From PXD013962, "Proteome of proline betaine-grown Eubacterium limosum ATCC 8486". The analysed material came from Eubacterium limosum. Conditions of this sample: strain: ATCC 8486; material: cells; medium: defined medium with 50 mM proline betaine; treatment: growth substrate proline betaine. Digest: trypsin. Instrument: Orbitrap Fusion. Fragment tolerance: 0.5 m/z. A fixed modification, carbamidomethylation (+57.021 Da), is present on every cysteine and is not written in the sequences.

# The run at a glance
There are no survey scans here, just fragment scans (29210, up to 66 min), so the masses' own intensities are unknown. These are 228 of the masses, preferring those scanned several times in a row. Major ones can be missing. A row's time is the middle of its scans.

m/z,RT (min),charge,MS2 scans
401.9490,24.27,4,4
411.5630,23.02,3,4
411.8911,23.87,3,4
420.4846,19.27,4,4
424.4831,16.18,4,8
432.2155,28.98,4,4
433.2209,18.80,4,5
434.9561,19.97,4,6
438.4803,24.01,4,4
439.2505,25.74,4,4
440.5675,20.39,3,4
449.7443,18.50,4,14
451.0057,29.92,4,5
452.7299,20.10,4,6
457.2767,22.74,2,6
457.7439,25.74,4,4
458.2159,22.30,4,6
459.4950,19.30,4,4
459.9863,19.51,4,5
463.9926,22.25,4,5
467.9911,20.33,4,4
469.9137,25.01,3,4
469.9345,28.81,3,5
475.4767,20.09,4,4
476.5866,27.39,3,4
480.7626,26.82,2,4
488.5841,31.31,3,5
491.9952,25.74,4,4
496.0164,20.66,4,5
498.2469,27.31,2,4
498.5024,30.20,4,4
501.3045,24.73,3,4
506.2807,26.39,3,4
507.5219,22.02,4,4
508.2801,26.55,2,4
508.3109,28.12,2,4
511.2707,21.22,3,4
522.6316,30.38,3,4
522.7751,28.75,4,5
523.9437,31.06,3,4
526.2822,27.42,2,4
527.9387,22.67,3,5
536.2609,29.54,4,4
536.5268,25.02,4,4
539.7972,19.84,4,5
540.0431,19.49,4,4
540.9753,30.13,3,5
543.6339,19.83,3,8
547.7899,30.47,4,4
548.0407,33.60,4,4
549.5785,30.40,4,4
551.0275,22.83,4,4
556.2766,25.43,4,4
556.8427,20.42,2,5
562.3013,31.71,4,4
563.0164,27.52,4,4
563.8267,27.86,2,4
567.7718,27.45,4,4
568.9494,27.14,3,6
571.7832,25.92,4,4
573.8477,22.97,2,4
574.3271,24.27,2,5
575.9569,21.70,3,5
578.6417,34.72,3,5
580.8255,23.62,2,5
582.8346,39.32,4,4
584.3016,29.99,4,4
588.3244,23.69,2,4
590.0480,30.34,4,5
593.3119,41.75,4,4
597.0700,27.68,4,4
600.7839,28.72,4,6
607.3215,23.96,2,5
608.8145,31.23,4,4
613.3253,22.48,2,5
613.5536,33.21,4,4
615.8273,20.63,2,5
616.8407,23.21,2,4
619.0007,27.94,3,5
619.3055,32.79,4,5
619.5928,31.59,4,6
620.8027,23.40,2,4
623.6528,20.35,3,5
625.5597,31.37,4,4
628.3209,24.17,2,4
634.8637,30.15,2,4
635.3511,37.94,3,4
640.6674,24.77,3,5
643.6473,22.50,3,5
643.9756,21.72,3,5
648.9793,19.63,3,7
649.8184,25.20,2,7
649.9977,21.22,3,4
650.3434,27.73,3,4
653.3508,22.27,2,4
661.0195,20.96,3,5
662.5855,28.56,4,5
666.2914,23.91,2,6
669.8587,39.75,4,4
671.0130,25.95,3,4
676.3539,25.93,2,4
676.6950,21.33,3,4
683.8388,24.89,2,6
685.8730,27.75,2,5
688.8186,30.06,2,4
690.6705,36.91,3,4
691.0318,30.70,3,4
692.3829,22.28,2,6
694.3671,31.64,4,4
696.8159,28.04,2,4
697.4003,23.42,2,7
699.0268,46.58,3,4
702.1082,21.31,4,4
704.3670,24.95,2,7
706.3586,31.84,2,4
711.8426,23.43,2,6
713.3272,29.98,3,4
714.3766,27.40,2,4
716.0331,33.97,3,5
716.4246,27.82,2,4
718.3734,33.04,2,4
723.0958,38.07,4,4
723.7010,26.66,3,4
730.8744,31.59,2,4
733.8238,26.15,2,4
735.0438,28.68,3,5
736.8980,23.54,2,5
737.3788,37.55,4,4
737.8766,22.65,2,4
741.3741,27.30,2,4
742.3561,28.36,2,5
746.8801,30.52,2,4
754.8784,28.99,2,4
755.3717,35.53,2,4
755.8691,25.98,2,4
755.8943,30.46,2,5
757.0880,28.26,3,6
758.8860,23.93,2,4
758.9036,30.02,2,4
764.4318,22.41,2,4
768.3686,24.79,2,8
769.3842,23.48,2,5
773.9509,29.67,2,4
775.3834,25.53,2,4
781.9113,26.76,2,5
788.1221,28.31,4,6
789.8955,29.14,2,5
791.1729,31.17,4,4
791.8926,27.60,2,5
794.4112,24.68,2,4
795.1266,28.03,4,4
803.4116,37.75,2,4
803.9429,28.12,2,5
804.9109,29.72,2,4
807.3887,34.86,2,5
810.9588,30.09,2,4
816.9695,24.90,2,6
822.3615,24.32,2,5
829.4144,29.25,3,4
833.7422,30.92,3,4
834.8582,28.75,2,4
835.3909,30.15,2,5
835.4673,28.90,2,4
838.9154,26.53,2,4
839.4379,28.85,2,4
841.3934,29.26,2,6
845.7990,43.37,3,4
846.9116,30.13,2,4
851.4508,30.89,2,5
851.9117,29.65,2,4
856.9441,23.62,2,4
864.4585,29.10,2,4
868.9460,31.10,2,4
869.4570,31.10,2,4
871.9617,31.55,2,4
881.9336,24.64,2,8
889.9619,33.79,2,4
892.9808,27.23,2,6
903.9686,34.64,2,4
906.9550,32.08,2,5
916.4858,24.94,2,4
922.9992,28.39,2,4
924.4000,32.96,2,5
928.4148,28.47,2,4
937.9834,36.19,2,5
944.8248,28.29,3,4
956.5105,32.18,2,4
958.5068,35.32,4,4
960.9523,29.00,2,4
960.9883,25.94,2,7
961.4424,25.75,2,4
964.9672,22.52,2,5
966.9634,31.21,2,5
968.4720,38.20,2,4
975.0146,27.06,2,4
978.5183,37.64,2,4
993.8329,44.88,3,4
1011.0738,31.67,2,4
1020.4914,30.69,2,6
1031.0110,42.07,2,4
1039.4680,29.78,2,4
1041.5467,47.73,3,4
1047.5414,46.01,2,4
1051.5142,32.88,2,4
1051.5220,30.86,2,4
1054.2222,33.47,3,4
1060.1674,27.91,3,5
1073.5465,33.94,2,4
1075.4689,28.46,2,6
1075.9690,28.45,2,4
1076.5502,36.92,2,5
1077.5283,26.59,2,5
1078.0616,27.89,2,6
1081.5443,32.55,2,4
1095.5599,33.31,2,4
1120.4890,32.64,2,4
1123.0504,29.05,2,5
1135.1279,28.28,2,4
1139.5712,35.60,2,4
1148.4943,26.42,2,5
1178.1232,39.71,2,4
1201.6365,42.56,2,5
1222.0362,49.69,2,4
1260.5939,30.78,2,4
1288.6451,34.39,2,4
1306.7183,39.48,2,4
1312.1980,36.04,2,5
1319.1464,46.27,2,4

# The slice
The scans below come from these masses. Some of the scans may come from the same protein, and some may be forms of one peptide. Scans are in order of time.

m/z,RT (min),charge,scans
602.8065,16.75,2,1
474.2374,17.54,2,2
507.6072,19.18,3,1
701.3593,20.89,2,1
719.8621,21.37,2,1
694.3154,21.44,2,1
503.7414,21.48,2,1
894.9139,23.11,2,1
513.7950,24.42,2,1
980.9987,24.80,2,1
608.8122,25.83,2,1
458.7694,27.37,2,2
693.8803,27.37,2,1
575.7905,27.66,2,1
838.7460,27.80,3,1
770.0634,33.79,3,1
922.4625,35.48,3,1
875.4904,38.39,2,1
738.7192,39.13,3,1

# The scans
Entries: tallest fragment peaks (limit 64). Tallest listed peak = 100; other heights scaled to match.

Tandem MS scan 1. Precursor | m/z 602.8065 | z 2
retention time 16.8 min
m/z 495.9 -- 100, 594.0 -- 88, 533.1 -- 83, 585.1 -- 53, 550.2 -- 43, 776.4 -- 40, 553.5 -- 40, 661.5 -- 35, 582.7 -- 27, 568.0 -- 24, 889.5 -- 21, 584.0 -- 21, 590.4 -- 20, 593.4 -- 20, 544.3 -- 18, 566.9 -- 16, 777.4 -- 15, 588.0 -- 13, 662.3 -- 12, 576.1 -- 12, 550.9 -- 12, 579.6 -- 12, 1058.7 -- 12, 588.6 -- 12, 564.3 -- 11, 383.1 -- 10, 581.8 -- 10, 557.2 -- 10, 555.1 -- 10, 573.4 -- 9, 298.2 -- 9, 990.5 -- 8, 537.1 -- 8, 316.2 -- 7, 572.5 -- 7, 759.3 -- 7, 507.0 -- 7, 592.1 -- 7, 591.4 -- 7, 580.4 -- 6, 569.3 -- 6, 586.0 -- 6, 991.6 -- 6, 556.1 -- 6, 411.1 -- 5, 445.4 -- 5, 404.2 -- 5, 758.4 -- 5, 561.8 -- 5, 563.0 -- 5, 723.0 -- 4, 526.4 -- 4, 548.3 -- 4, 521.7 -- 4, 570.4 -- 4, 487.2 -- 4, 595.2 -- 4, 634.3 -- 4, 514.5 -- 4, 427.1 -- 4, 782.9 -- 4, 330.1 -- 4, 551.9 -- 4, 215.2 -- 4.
Match: VDTLDAGEKEK
Assignment confidence: very strong
Lower-ranked matches: none close
From: CobW/HypB/UreG nucleotide-binding domain-containing protein (B2M23_08130, A0AAC9QTB0)
Marked peaks: b2 = 215.2 | b3-H2O = 298.2 | b3 = 316.2 | y3 = 404.2 | y8++ = 445.4 | y9++ = 495.9 | b5-H2O = 526.4 | b5 = 544.3 | y10++ = 553.5 | y5-NH3 = 573.4 | y5 = 590.4 | y5 13C = 591.4 | p-H2O++ = 594.0 | y6 = 661.5 | y6 13C = 662.3 | y7-H2O = 758.4 | y7 = 776.4 | y7 13C = 777.4 | y8 = 889.5 | y9 = 990.5 | y9 13C = 991.6 | b10 = 1058.7

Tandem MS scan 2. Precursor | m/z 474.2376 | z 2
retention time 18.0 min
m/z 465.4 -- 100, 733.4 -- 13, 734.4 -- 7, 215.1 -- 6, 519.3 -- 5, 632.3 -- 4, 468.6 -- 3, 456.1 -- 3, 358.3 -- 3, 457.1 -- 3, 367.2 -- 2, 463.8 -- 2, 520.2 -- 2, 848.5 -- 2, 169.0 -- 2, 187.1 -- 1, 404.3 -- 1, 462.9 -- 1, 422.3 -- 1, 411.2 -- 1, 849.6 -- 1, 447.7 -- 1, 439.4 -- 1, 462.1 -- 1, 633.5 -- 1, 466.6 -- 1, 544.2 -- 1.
Against scan 1, the neutral mass is about 257.14 Da lighter. The peaks in common include that scan's b2. Shifted by that mass, divided by the ion's charge: scan 1's y7 to 519.3 (y5 here), y8 to 632.3 (y6 here), y9 to 733.4 (y7 here), y9++ to 367.2 (y7++ here).
Match: VDTLDAGEK
Assignment confidence: very strong
Lower-ranked matches: none close
From: CobW/HypB/UreG nucleotide-binding domain-containing protein (B2M23_08130, A0AAC9QTB0)
Marked peaks: b2 = 215.1 | y7-H2O++ = 358.3 | y7++ = 367.2 | p-H2O++ = 465.4 | y5 = 519.3 | y5 13C = 520.2 | y6 = 632.3 | y6 13C = 633.5 | y7 = 733.4 | y7 13C = 734.4

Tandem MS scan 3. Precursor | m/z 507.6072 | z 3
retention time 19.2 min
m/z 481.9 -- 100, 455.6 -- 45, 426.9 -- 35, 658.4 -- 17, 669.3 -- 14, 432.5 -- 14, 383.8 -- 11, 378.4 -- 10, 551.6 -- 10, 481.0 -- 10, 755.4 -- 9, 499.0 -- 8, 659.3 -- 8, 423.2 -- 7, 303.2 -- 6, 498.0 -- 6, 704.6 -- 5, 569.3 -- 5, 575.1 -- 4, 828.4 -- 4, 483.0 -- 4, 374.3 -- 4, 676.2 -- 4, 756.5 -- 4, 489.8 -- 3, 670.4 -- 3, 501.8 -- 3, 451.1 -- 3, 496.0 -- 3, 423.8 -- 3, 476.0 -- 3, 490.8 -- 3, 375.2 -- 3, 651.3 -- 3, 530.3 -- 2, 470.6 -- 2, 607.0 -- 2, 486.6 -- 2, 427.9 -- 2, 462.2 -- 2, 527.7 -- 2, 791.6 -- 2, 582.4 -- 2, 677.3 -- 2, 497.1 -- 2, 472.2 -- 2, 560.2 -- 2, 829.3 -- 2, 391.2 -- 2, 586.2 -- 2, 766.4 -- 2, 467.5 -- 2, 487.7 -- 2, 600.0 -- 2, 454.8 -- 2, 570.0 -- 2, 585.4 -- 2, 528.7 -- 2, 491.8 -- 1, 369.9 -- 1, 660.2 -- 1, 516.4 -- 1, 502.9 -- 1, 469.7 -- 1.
Match: LGGKPESPPPVSEAR
Assignment confidence: very strong
Lower-ranked matches: none close
From: DUF2089 domain-containing protein (B2M23_20610, A0AAC9QYW8)
Marked peaks: y7++ = 378.4 | b8++ = 383.8 | y8++ = 426.9 | b9++ = 432.5 | y4 = 462.2 | b10++ = 481.0 | b6 = 582.4 | y6 = 658.4 | y6 13C = 659.3 | b7 = 669.3 | b7 13C = 670.4 | y7 = 755.4 | y7 13C = 756.5

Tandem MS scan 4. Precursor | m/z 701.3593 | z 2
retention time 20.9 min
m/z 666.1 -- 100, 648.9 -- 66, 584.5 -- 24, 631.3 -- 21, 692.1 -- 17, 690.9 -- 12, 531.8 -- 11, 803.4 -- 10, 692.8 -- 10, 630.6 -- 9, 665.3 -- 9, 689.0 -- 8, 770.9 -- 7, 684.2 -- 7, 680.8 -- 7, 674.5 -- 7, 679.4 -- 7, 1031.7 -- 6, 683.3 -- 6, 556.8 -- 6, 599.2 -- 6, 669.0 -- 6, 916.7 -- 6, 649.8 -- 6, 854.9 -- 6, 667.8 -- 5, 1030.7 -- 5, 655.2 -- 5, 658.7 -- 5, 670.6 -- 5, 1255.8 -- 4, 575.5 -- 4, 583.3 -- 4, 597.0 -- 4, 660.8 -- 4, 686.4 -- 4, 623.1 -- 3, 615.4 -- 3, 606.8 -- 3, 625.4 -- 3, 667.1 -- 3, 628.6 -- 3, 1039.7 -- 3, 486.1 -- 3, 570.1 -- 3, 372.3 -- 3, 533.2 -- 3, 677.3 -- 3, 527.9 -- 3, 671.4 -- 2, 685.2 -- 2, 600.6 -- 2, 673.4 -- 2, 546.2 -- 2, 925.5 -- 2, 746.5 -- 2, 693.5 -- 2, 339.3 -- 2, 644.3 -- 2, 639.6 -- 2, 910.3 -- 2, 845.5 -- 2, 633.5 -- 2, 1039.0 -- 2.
Match: AYHNLVENNLSK
Assignment confidence: very strong
Lower-ranked matches: none close
From: DUF445 family protein (PTZ04_08065, A0ABT5UMR6)
Marked peaks: b3 = 372.3 | b4 = 486.1 | y10++ = 584.5 | b5 = 599.2 | y11++ = 666.1 | y6-H2O = 686.4 | p-H2O++ = 692.1 | y7 = 803.4 | y9 = 1030.7 | b11 = 1255.8

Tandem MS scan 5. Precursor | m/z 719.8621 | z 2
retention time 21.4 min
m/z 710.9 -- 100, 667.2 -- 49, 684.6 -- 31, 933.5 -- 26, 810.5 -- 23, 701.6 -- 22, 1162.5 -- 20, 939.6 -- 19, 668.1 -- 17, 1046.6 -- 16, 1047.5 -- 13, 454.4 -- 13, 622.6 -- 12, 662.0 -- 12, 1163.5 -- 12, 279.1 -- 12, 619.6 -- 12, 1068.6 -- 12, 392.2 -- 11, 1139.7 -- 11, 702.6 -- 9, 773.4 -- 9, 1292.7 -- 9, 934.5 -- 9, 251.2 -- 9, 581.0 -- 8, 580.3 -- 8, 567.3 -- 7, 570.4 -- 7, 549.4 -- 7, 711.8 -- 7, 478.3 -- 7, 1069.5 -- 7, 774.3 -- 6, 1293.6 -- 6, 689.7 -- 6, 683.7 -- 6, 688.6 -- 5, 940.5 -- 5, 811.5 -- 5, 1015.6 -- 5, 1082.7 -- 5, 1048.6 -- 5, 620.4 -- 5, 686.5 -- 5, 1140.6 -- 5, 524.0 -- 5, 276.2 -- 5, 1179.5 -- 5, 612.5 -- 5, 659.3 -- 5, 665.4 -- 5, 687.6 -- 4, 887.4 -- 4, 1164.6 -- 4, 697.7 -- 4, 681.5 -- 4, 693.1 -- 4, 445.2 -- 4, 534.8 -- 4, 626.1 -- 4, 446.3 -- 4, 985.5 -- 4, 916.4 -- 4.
Match: EAVAEEGGEIGHLK
Assignment confidence: very strong
Lower-ranked matches: none close
From: CobW/HypB/UreG nucleotide-binding domain-containing protein (B2M23_08130, A0AAC9QTB0)
Marked peaks: y4 = 454.4 | y10++ = 534.8 | y5-H2O = 549.4 | y5 = 567.3 | y11++ = 570.4 | b7 = 686.5 | p-H2O++ = 710.9 | y8 = 810.5 | y8 13C = 811.5 | y9 = 939.6 | y9 13C = 940.5 | b10 = 985.5 | y10 = 1068.6 | y10 13C = 1069.5 | y11 = 1139.7 | y11 13C = 1140.6 | b12 = 1179.5 | b13 = 1292.7 | b13 13C = 1293.6

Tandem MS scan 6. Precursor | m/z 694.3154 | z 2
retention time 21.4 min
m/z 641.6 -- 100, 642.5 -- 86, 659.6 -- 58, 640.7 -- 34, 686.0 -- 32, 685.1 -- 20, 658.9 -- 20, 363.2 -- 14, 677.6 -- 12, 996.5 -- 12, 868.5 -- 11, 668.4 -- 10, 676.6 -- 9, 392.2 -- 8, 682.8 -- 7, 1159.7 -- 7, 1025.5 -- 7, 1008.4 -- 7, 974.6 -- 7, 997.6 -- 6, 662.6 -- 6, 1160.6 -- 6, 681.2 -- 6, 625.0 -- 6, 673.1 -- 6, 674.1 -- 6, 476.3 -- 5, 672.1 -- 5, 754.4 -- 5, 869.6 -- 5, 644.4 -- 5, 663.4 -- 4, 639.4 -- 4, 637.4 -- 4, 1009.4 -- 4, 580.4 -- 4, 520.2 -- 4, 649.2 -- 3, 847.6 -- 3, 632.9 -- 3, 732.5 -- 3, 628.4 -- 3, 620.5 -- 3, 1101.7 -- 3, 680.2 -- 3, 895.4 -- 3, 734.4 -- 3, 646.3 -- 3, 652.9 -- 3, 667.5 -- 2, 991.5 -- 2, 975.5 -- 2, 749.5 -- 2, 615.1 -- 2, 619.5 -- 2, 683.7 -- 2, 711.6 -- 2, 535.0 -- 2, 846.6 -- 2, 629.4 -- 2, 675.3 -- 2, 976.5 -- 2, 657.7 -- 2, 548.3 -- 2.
Match: NNYQNDYISTR
Assignment confidence: very strong
Lower-ranked matches: none close
From: Rqc2 homolog RqcH (rqcH, A0ABT5UPH6)
Marked peaks: y3 = 363.2 | b3 = 392.2 | y4 = 476.3 | b4 = 520.2 | y10++ = 637.4 | y5 = 639.4 | p-H2O++ = 685.1 | b6 = 749.5 | y6 = 754.4 | y7 = 868.5 | y7 13C = 869.6 | b7-NH3 = 895.4 | y8 = 996.5 | b8-NH3 = 1008.4 | b8-NH3 13C = 1009.4 | b8 = 1025.5

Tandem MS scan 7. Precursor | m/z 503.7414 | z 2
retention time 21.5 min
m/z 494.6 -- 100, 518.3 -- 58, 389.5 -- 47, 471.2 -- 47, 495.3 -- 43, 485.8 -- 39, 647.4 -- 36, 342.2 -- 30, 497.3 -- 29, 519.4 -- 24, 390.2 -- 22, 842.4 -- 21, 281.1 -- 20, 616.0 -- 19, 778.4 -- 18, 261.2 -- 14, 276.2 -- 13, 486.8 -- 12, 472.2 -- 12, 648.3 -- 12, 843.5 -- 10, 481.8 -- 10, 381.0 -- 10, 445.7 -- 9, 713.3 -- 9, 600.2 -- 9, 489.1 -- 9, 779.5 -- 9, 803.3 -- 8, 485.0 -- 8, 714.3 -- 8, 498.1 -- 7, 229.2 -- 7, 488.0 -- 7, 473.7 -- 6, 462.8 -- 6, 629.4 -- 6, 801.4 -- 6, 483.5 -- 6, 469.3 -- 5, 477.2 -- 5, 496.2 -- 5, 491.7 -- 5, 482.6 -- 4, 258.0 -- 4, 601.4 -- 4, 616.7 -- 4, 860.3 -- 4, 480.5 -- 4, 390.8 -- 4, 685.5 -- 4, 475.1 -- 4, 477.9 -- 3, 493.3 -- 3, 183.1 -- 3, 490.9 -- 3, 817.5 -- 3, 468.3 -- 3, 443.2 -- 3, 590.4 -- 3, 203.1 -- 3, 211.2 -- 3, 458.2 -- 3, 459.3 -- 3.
Match: EVMEEIEK
Assignment confidence: very strong
Lower-ranked matches: none close
From: Rqc2 homolog RqcH (rqcH, A0ABT5UPH6)
Marked peaks: b2-H2O = 211.2 | b2 = 229.2 | y2 = 276.2 | b3-H2O = 342.2 | y6++ = 389.5 | b4-H2O = 471.2 | b4-H2O 13C = 472.2 | b4 = 489.1 | p-H2O++ = 494.6 | y4 = 518.3 | y4 13C = 519.4 | b5-H2O = 600.2 | b5-H2O 13C = 601.4 | y5-H2O = 629.4 | y5 = 647.4 | y5 13C = 648.3 | b6-H2O = 713.3 | y6 = 778.4 | y6 13C = 779.5 | b7-H2O = 842.4 | b7-H2O 13C = 843.5

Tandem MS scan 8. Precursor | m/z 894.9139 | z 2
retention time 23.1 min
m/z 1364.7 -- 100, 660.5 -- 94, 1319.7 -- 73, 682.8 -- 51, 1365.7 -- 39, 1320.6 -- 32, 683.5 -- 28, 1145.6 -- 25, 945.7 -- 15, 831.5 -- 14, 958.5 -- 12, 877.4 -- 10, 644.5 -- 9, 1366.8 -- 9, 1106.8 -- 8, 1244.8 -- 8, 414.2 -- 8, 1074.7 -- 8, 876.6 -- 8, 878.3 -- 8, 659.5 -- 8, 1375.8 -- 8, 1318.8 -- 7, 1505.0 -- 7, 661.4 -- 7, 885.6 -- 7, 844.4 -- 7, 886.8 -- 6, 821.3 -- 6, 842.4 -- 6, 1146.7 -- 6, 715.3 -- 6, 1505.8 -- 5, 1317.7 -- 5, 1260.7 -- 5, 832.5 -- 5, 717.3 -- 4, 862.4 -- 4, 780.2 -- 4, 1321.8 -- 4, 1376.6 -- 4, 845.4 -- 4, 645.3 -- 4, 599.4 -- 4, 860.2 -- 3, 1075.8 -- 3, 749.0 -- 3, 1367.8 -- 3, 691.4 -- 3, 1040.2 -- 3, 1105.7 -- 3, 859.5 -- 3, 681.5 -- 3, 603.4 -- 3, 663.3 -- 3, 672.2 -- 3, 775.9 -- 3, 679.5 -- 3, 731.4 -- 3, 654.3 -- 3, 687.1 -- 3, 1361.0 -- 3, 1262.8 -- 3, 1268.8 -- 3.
Match: FHEMVAENPETVTER
Assignment confidence: very strong
Lower-ranked matches: none close
From: Rqc2 homolog RqcH (rqcH, A0ABT5UPH6)
Marked peaks: b3 = 414.2 | b5 = 644.5 | b5 13C = 645.3 | b6 = 715.3 | y7 = 831.5 | y7 13C = 832.5 | b7 = 844.4 | b7 13C = 845.4 | y8 = 945.7 | b8 = 958.5 | y9 = 1074.7 | y9 13C = 1075.8 | y10 = 1145.6 | y10 13C = 1146.7 | y11 = 1244.8 | b11-NH3 = 1268.8 | y12 = 1375.8 | y12 13C = 1376.6 | y13 = 1505.0

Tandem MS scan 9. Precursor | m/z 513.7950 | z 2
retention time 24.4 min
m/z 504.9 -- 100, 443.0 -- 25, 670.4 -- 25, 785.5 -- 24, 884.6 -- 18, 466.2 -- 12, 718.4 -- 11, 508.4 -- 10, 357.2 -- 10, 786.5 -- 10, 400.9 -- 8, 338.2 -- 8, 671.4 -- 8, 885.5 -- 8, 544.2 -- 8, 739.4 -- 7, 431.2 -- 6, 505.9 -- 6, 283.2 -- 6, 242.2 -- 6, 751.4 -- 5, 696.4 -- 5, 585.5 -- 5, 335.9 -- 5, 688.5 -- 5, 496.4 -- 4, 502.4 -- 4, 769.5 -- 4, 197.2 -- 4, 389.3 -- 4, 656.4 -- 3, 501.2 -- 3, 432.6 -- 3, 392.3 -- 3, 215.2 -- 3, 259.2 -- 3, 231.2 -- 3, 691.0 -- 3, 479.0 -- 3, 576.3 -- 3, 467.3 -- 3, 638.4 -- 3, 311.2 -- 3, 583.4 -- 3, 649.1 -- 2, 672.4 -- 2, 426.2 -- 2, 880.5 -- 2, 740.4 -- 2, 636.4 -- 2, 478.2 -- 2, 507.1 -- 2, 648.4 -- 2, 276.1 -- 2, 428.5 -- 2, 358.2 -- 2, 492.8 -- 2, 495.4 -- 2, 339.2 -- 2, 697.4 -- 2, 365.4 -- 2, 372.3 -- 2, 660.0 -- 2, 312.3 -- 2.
Match: AAVDPALLEK
Assignment confidence: very strong
Lower-ranked matches: none close
From: CobW/HypB/UreG nucleotide-binding domain-containing protein (B2M23_08130, A0AAC9QTB0)
Marked peaks: b3 = 242.2 | y2-NH3 = 259.2 | y2 = 276.1 | b4 = 357.2 | b4 13C = 358.2 | y3-NH3 = 372.3 | y3 = 389.3 | a5 = 426.2 | y8++ = 443.0 | y4 = 502.4 | p-H2O++ = 504.9 | b7 = 638.4 | y6 = 670.4 | y6 13C = 671.4 | b8 = 751.4 | y7 = 785.5 | y7 13C = 786.5 | b9 = 880.5 | y8 = 884.6 | y8 13C = 885.5

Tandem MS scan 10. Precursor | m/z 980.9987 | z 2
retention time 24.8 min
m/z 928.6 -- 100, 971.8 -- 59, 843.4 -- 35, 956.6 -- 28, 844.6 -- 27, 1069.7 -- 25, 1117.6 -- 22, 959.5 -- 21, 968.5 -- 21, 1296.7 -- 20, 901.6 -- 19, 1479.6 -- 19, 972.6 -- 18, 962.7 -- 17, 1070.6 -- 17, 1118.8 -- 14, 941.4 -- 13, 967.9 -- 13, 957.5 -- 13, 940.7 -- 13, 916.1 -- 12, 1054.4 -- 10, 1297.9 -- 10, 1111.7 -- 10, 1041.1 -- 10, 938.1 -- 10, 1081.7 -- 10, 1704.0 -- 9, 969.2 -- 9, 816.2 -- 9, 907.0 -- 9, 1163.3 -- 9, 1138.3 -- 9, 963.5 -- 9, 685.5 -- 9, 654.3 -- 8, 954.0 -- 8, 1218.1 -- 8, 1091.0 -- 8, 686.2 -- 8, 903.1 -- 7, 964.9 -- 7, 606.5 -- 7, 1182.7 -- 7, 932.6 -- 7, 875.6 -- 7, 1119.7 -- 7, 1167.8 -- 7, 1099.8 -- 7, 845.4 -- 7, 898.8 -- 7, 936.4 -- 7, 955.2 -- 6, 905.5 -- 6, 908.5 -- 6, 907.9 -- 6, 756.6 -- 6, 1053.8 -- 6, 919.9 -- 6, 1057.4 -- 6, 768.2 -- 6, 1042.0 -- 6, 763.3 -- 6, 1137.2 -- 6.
Match: EKENYNLLISANANNPR picked at isotope +1
Assignment confidence: very strong
Lower-ranked matches: none close
From: Rqc2 homolog RqcH (rqcH, A0ABT5UPH6)
Marked peaks: y6 = 685.5 | y7 = 756.6 | y8 = 843.4 | y16++ = 916.1 | y9 = 956.6 | y9 13C = 957.5 | p-H2O++ = 971.8 | y10 = 1069.7 | y10 13C = 1070.6 | b9-H2O = 1099.8 | b9 = 1117.6 | b9 13C = 1118.8 | y11 = 1182.7 | y12 = 1296.7

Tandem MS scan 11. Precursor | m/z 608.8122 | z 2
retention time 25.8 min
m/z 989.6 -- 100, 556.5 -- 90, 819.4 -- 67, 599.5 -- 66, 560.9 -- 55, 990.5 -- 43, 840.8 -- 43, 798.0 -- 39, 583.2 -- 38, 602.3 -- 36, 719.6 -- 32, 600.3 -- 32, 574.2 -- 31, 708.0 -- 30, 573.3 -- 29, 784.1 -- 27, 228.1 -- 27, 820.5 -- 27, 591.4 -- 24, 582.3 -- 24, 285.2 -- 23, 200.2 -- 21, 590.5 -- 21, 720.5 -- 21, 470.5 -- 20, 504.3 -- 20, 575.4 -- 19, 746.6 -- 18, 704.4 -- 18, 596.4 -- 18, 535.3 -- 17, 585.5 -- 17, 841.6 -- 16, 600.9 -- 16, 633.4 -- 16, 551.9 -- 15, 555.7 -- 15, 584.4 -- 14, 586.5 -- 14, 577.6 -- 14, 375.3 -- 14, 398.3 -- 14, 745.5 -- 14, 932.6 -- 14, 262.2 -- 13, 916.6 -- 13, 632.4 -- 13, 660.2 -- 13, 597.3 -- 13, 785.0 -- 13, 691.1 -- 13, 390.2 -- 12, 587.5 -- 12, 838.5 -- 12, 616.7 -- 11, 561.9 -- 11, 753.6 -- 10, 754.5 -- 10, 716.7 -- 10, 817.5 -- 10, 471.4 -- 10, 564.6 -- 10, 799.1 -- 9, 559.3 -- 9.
Match: NLGLDEAEISR
Assignment confidence: very strong
Lower-ranked matches: none close
From: Energy-coupling factor transporter ATP-binding protein EcfA2 (B2M23_06510, A0AAC9QT42)
Marked peaks: a2 = 200.2 | b2 = 228.1 | y2 = 262.2 | b3 = 285.2 | y3 = 375.3 | b4 = 398.3 | y4 = 504.3 | y10++ = 551.9 | p-H2O++ = 599.5 | y6 = 704.4 | y7 = 819.4 | y7 13C = 820.5 | y8 = 932.6 | y9 = 989.6 | y9 13C = 990.5

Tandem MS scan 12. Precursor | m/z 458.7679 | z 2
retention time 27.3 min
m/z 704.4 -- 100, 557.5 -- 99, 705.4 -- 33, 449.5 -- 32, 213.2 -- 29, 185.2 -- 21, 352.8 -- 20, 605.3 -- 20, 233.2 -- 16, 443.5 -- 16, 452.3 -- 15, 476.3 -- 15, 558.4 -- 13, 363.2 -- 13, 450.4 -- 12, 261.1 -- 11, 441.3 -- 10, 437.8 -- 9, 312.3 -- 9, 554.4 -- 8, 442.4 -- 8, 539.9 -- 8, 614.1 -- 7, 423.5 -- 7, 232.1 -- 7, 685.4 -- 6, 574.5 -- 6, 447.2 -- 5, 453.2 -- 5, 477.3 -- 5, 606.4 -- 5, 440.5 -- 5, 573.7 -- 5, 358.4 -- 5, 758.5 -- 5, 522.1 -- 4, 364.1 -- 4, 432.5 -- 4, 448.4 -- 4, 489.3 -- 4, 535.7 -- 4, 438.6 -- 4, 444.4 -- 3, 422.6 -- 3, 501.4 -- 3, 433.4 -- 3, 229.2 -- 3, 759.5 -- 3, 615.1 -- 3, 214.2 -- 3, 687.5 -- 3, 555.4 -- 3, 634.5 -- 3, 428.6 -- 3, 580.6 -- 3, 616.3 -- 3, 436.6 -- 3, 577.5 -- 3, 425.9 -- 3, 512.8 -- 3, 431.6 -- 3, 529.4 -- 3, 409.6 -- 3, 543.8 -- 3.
Match: LVVEIMGR
Assignment confidence: very strong
Lower-ranked matches: none close
From: Rqc2 homolog RqcH (rqcH, A0ABT5UPH6)
Marked peaks: a2 = 185.2 | b2 = 213.2 | y2 = 232.1 | b3 = 312.3 | y6++ = 352.8 | y3 = 363.2 | y3 13C = 364.1 | b4 = 441.3 | p-H2O++ = 449.5 | y4 = 476.3 | y4 13C = 477.3 | b5 = 554.4 | b5 13C = 555.4 | y5 = 605.3 | y5 13C = 606.4 | b6 = 685.4 | y6 = 704.4 | y6 13C = 705.4

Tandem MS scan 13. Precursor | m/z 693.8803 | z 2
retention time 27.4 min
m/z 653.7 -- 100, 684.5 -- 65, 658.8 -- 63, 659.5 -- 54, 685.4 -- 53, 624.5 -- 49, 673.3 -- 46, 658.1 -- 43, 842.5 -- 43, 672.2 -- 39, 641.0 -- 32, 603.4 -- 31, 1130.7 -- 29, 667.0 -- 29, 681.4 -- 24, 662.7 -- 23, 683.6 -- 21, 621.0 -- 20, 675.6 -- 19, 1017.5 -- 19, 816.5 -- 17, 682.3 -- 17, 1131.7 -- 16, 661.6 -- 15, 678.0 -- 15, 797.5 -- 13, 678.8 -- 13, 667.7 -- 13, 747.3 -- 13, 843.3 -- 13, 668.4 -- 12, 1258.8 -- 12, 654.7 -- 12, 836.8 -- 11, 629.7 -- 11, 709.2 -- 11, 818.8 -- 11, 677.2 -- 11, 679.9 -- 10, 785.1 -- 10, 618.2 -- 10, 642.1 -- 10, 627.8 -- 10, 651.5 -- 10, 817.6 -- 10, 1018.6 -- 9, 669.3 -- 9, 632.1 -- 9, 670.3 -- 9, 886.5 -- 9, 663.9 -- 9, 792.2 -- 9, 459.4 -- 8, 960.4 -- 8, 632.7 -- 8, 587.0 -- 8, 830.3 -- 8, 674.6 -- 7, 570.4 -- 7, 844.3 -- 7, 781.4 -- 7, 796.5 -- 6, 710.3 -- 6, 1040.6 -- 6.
Match: KQLGYLYQAFR
Assignment confidence: very strong
Lower-ranked matches: none close
From: Rqc2 homolog RqcH (rqcH, A0ABT5UPH6)
Marked peaks: y5 = 684.5 | y6 = 797.5 | y7 = 960.4 | y8 = 1017.5 | y8 13C = 1018.6 | y9 = 1130.7 | y9 13C = 1131.7 | y10 = 1258.8

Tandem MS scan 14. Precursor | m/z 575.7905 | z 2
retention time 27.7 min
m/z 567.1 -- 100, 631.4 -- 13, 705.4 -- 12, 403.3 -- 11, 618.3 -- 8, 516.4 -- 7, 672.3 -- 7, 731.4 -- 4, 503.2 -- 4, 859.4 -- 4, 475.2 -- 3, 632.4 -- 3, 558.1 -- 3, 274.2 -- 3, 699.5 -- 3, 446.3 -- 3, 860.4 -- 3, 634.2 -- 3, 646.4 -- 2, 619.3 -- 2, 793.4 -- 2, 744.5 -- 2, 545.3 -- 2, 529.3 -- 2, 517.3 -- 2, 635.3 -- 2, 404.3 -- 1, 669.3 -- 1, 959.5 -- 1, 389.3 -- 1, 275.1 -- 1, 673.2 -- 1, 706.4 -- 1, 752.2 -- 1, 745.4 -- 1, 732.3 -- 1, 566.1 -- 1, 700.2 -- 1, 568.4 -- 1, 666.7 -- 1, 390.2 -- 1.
Match: QYDLDIEVR
Assignment confidence: strong
Lower-ranked matches: none close
Marked peaks: y3 = 403.3 | y3 13C = 404.3 | b4-NH3 = 503.2 | y4 = 516.4 | y4 13C = 517.3 | p-H2O++ = 567.1 | b5-NH3 = 618.3 | b5-NH3 13C = 619.3 | y5 = 631.4 | y5 13C = 632.4 | b6-NH3 = 731.4 | b6-NH3 13C = 732.3

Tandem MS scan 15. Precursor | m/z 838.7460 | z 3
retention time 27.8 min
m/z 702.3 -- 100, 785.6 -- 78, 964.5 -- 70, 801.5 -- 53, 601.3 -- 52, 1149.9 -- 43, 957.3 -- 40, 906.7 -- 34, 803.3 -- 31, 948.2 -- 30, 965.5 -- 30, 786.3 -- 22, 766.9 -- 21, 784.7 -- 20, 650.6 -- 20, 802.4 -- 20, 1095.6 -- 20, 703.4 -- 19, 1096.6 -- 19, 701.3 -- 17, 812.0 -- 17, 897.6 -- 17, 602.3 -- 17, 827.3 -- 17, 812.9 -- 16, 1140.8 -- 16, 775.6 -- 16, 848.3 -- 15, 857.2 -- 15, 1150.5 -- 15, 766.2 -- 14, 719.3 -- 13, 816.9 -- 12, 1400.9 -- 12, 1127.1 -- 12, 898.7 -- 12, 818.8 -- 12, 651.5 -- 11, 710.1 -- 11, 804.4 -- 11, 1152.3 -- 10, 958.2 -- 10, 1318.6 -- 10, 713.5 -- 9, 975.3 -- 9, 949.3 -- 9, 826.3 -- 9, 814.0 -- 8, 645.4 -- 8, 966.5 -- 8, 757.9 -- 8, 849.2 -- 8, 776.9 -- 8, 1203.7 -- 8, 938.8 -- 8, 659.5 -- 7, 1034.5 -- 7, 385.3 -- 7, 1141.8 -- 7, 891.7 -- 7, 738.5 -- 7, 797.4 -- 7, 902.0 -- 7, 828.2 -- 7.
Match: SKPGMVIFTNQNTMYVTPNQDK picked at isotope +1
Assignment confidence: very strong
Lower-ranked matches: none close
From: Rqc2 homolog RqcH (rqcH, A0ABT5UPH6)
Marked peaks: y5 = 601.3 | b12++ = 659.5 | b13-NH3++ or b13-H2O++ = 701.3 | y6 = 702.3 | y6 13C = 703.4 | b13++ = 710.1 | b7 = 713.5 | b14++ = 775.6 | y13++ = 776.9 | y7 = 801.5 | y7 13C = 802.4 | y14++ = 827.3 | b15++ = 857.2 | b16-H2O++ = 897.6 | b16++ = 906.7 | b17-H2O++ = 948.2 | y16++ or b17++ = 957.3 | y8 = 964.5 | y8 13C = 965.5 | y9 = 1095.6 | y20++ = 1149.9 | b11 = 1203.7

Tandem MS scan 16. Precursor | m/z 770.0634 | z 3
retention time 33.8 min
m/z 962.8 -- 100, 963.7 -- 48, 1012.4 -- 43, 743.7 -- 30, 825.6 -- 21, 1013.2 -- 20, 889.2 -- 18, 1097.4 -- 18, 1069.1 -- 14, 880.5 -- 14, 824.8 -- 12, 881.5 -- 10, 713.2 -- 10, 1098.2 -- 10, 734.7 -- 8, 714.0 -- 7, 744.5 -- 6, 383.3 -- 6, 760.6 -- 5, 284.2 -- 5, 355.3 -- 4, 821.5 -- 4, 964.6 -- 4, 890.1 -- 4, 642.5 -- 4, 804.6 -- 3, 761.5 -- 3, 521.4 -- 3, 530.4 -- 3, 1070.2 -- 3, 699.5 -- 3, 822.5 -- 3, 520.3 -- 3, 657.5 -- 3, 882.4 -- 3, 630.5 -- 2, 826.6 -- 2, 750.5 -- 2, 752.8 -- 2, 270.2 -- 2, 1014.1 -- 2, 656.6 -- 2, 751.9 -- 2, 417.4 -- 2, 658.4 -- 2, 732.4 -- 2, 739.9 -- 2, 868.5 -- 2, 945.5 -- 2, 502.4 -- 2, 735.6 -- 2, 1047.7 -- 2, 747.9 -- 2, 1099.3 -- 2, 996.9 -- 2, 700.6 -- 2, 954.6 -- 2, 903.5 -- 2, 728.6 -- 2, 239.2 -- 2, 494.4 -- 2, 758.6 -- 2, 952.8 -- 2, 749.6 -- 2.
Match: IGLVFQYPEHQLFEETVEK picked at isotope +2
Assignment confidence: strong
Lower-ranked matches: none close
From: Energy-coupling factor transporter ATP-binding protein EcfA2 (B2M23_06510, A0AAC9QT42)
Marked peaks: b3 = 284.2 | b4 = 383.3 | b5 = 530.4 | y17+++ or b12++ = 713.2 | y12++ = 743.7 | b7-NH3 = 804.6 | b7 = 821.5 | y13++ = 824.8 | y14++ = 889.2 | y15++ = 962.8 | y16++ = 1012.4 | b9 = 1047.7 | y18++ = 1097.4

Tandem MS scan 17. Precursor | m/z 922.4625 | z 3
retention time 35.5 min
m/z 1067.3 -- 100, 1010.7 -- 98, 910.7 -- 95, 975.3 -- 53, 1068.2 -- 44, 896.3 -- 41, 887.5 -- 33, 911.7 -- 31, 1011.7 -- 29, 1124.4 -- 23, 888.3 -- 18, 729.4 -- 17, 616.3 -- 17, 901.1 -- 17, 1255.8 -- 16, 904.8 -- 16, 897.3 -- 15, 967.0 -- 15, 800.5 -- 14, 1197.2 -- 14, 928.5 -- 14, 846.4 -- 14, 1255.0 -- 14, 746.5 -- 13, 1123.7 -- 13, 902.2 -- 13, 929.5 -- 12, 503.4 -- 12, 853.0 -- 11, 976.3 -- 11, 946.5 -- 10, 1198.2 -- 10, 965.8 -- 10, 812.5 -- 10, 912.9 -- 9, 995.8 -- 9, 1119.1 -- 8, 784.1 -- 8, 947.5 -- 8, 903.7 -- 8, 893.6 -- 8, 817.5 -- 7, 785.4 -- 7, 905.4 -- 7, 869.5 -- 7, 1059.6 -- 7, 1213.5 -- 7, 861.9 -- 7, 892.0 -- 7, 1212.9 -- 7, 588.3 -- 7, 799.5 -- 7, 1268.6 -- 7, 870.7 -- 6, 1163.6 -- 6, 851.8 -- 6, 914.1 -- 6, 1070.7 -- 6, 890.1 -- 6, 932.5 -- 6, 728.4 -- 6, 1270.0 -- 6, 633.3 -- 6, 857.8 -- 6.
Match: QEDFILAEPVGSCTDLVSTIMKPSK
Assignment confidence: strong
Lower-ranked matches: none close
From: CobW/HypB/UreG nucleotide-binding domain-containing protein (B2M23_08130, A0AAC9QTB0)
Marked peaks: b5-NH3 = 616.3 | b5 = 633.3 | b6-H2O = 728.4 | b6-NH3 = 729.4 | b6 = 746.5 | y14++ = 784.1 | b7-H2O = 799.5 | b7-NH3 = 800.5 | y15++ = 812.5 | b7 = 817.5 | y16-H2O++ = 853.0 | y16++ = 861.9 | y17++ = 910.7 | b8-H2O = 928.5 | b8 = 946.5 | b8 13C = 947.5 | y18++ = 975.3 | y19++ = 1010.7 | y20++ = 1067.3 | y21++ = 1123.7 | y22++ = 1197.2 | y23++ = 1255.0 | b12-H2O = 1268.6

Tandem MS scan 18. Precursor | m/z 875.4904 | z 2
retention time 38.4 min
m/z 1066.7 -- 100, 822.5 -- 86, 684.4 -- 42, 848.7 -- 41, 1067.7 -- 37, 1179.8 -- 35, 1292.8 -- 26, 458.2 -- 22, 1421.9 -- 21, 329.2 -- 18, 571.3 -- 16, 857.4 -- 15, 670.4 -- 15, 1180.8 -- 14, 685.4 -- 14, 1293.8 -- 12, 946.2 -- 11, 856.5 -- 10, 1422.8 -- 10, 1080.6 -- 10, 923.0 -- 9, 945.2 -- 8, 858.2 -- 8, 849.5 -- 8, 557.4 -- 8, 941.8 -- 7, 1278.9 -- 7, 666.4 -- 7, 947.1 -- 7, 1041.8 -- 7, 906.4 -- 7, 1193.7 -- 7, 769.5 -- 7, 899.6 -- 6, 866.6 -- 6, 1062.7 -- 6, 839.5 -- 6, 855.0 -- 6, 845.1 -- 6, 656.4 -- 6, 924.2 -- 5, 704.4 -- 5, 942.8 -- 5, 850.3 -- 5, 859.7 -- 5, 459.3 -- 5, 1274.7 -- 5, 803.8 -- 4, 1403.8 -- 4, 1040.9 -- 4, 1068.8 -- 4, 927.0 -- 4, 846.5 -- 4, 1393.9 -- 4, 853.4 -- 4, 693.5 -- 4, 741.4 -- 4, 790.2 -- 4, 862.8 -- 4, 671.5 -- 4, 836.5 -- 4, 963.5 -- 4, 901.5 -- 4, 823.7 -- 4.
Match: AGDLDVLPLSVLVEPGR
Assignment confidence: very strong
Lower-ranked matches: none close
From: CobW/HypB/UreG nucleotide-binding domain-containing protein (B2M23_08130, A0AAC9QTB0)
Marked peaks: y3 = 329.2 | y4 = 458.2 | y4 13C = 459.3 | y5 = 557.4 | b6 = 571.3 | a7 = 656.4 | b7-H2O = 666.4 | y6 = 670.4 | y6 13C = 671.5 | b7 = 684.4 | b7 13C = 685.4 | y7 = 769.5 | y8-NH3 = 839.5 | y8 = 856.5 | b10-H2O = 963.5 | b11-H2O = 1062.7 | y10 = 1066.7 | y10 13C = 1067.7 | b11 = 1080.6 | y11 = 1179.8 | y11 13C = 1180.8 | b12 = 1193.7 | b13-H2O = 1274.7 | y12 = 1278.9 | b13 = 1292.8 | b13 13C = 1293.8 | b14-H2O = 1403.8 | b14 = 1421.9 | b14 13C = 1422.8

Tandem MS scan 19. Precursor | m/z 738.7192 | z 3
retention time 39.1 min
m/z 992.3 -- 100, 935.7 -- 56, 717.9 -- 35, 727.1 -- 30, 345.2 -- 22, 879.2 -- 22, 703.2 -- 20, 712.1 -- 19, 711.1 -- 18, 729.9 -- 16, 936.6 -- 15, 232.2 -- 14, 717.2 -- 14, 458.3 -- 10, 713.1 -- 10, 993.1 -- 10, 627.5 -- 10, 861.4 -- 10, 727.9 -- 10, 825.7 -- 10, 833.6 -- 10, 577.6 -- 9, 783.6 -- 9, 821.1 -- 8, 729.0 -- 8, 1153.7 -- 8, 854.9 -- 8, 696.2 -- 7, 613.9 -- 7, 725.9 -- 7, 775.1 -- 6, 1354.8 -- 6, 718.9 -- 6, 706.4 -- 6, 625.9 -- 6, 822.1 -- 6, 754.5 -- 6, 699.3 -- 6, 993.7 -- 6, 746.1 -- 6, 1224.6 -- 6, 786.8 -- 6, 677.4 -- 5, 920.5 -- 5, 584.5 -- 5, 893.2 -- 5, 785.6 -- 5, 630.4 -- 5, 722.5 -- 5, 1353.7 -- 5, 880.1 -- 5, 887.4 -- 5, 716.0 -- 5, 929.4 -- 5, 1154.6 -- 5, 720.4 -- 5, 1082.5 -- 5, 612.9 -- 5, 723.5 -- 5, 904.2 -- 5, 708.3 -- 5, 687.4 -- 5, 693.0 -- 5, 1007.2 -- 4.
Match: LAEAEIINDLAAEGSCVIIGR
Assignment confidence: very strong
Lower-ranked matches: none close
From: Cytidylate kinase-like family protein (B2M23_09085, A0AAC9QU39)
Marked peaks: y2 = 232.2 | y3 = 345.2 | y4 = 458.3 | b11++ = 577.6 | b12++ = 612.9 | b6 = 627.5 | b13++ = 677.4 | y6 = 717.2 | y8 = 861.4 | b17++ = 879.2 | b18++ = 935.7 | b19++ = 992.3 | b10 = 1082.5 | b11 = 1153.7 | b11 13C = 1154.6 | b12 = 1224.6 | b13 = 1353.7

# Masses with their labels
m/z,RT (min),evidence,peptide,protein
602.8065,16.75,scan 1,VDTLDAGEKEK,CobW/HypB/UreG nucleotide-binding domain-containing protein (A0AAC9QTB0)
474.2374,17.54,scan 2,VDTLDAGEK,CobW/HypB/UreG nucleotide-binding domain-containing protein (A0AAC9QTB0)
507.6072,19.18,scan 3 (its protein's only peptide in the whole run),LGGKPESPPPVSEAR,DUF2089 domain-containing protein (A0AAC9QYW8) (rests on one peptide)
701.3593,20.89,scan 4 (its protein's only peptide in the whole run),AYHNLVENNLSK,DUF445 family protein (A0ABT5UMR6) (rests on one peptide)
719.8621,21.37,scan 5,EAVAEEGGEIGHLK,CobW/HypB/UreG nucleotide-binding domain-containing protein (A0AAC9QTB0)
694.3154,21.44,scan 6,NNYQNDYISTR,rqcH
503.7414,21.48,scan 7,EVMEEIEK,rqcH
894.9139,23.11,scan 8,FHEMVAENPETVTER,rqcH
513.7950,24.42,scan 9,AAVDPALLEK,CobW/HypB/UreG nucleotide-binding domain-containing protein (A0AAC9QTB0)
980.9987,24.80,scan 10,EKENYNLLISANANNPR picked at isotope +1,rqcH
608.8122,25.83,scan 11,NLGLDEAEISR,Energy-coupling factor transporter ATP-binding protein EcfA2 (A0AAC9QT42)
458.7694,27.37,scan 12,LVVEIMGR,rqcH
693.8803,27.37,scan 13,KQLGYLYQAFR,rqcH
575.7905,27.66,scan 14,QYDLDIEVR,-
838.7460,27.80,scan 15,SKPGMVIFTNQNTMYVTPNQDK picked at isotope +1,rqcH
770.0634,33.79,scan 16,IGLVFQYPEHQLFEETVEK picked at isotope +2,Energy-coupling factor transporter ATP-binding protein EcfA2 (A0AAC9QT42)
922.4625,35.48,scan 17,QEDFILAEPVGSCTDLVSTIMKPSK,CobW/HypB/UreG nucleotide-binding domain-containing protein (A0AAC9QTB0)
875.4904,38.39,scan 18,AGDLDVLPLSVLVEPGR,CobW/HypB/UreG nucleotide-binding domain-containing protein (A0AAC9QTB0)
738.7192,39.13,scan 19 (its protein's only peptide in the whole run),LAEAEIINDLAAEGSCVIIGR,Cytidylate kinase-like family protein (A0AAC9QU39) (rests on one peptide)

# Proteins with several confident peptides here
- Scans 1, 2, 5, 9, 17 and 18: 6 peptides of CobW/HypB/UreG nucleotide-binding domain-containing protein (B2M23_08130, A0AAC9QTB0). These scans cover residues 81-105, 109-125, 160-170, 259-272 and 314-323 of its 359 residues.
- Scans 6, 7, 8, 10, 12, 13 and 15: 7 peptides of Rqc2 homolog RqcH (rqcH, A0ABT5UPH6). These scans cover residues 42-58, 118-125, 191-205, 240-258, 490-500 and 568-589 of its 603 residues.
- Scans 11 and 16: 2 peptides of Energy-coupling factor transporter ATP-binding protein EcfA2 (B2M23_06510, A0AAC9QT42). These scans cover residues 86-104 and 112-122 of its 288 residues.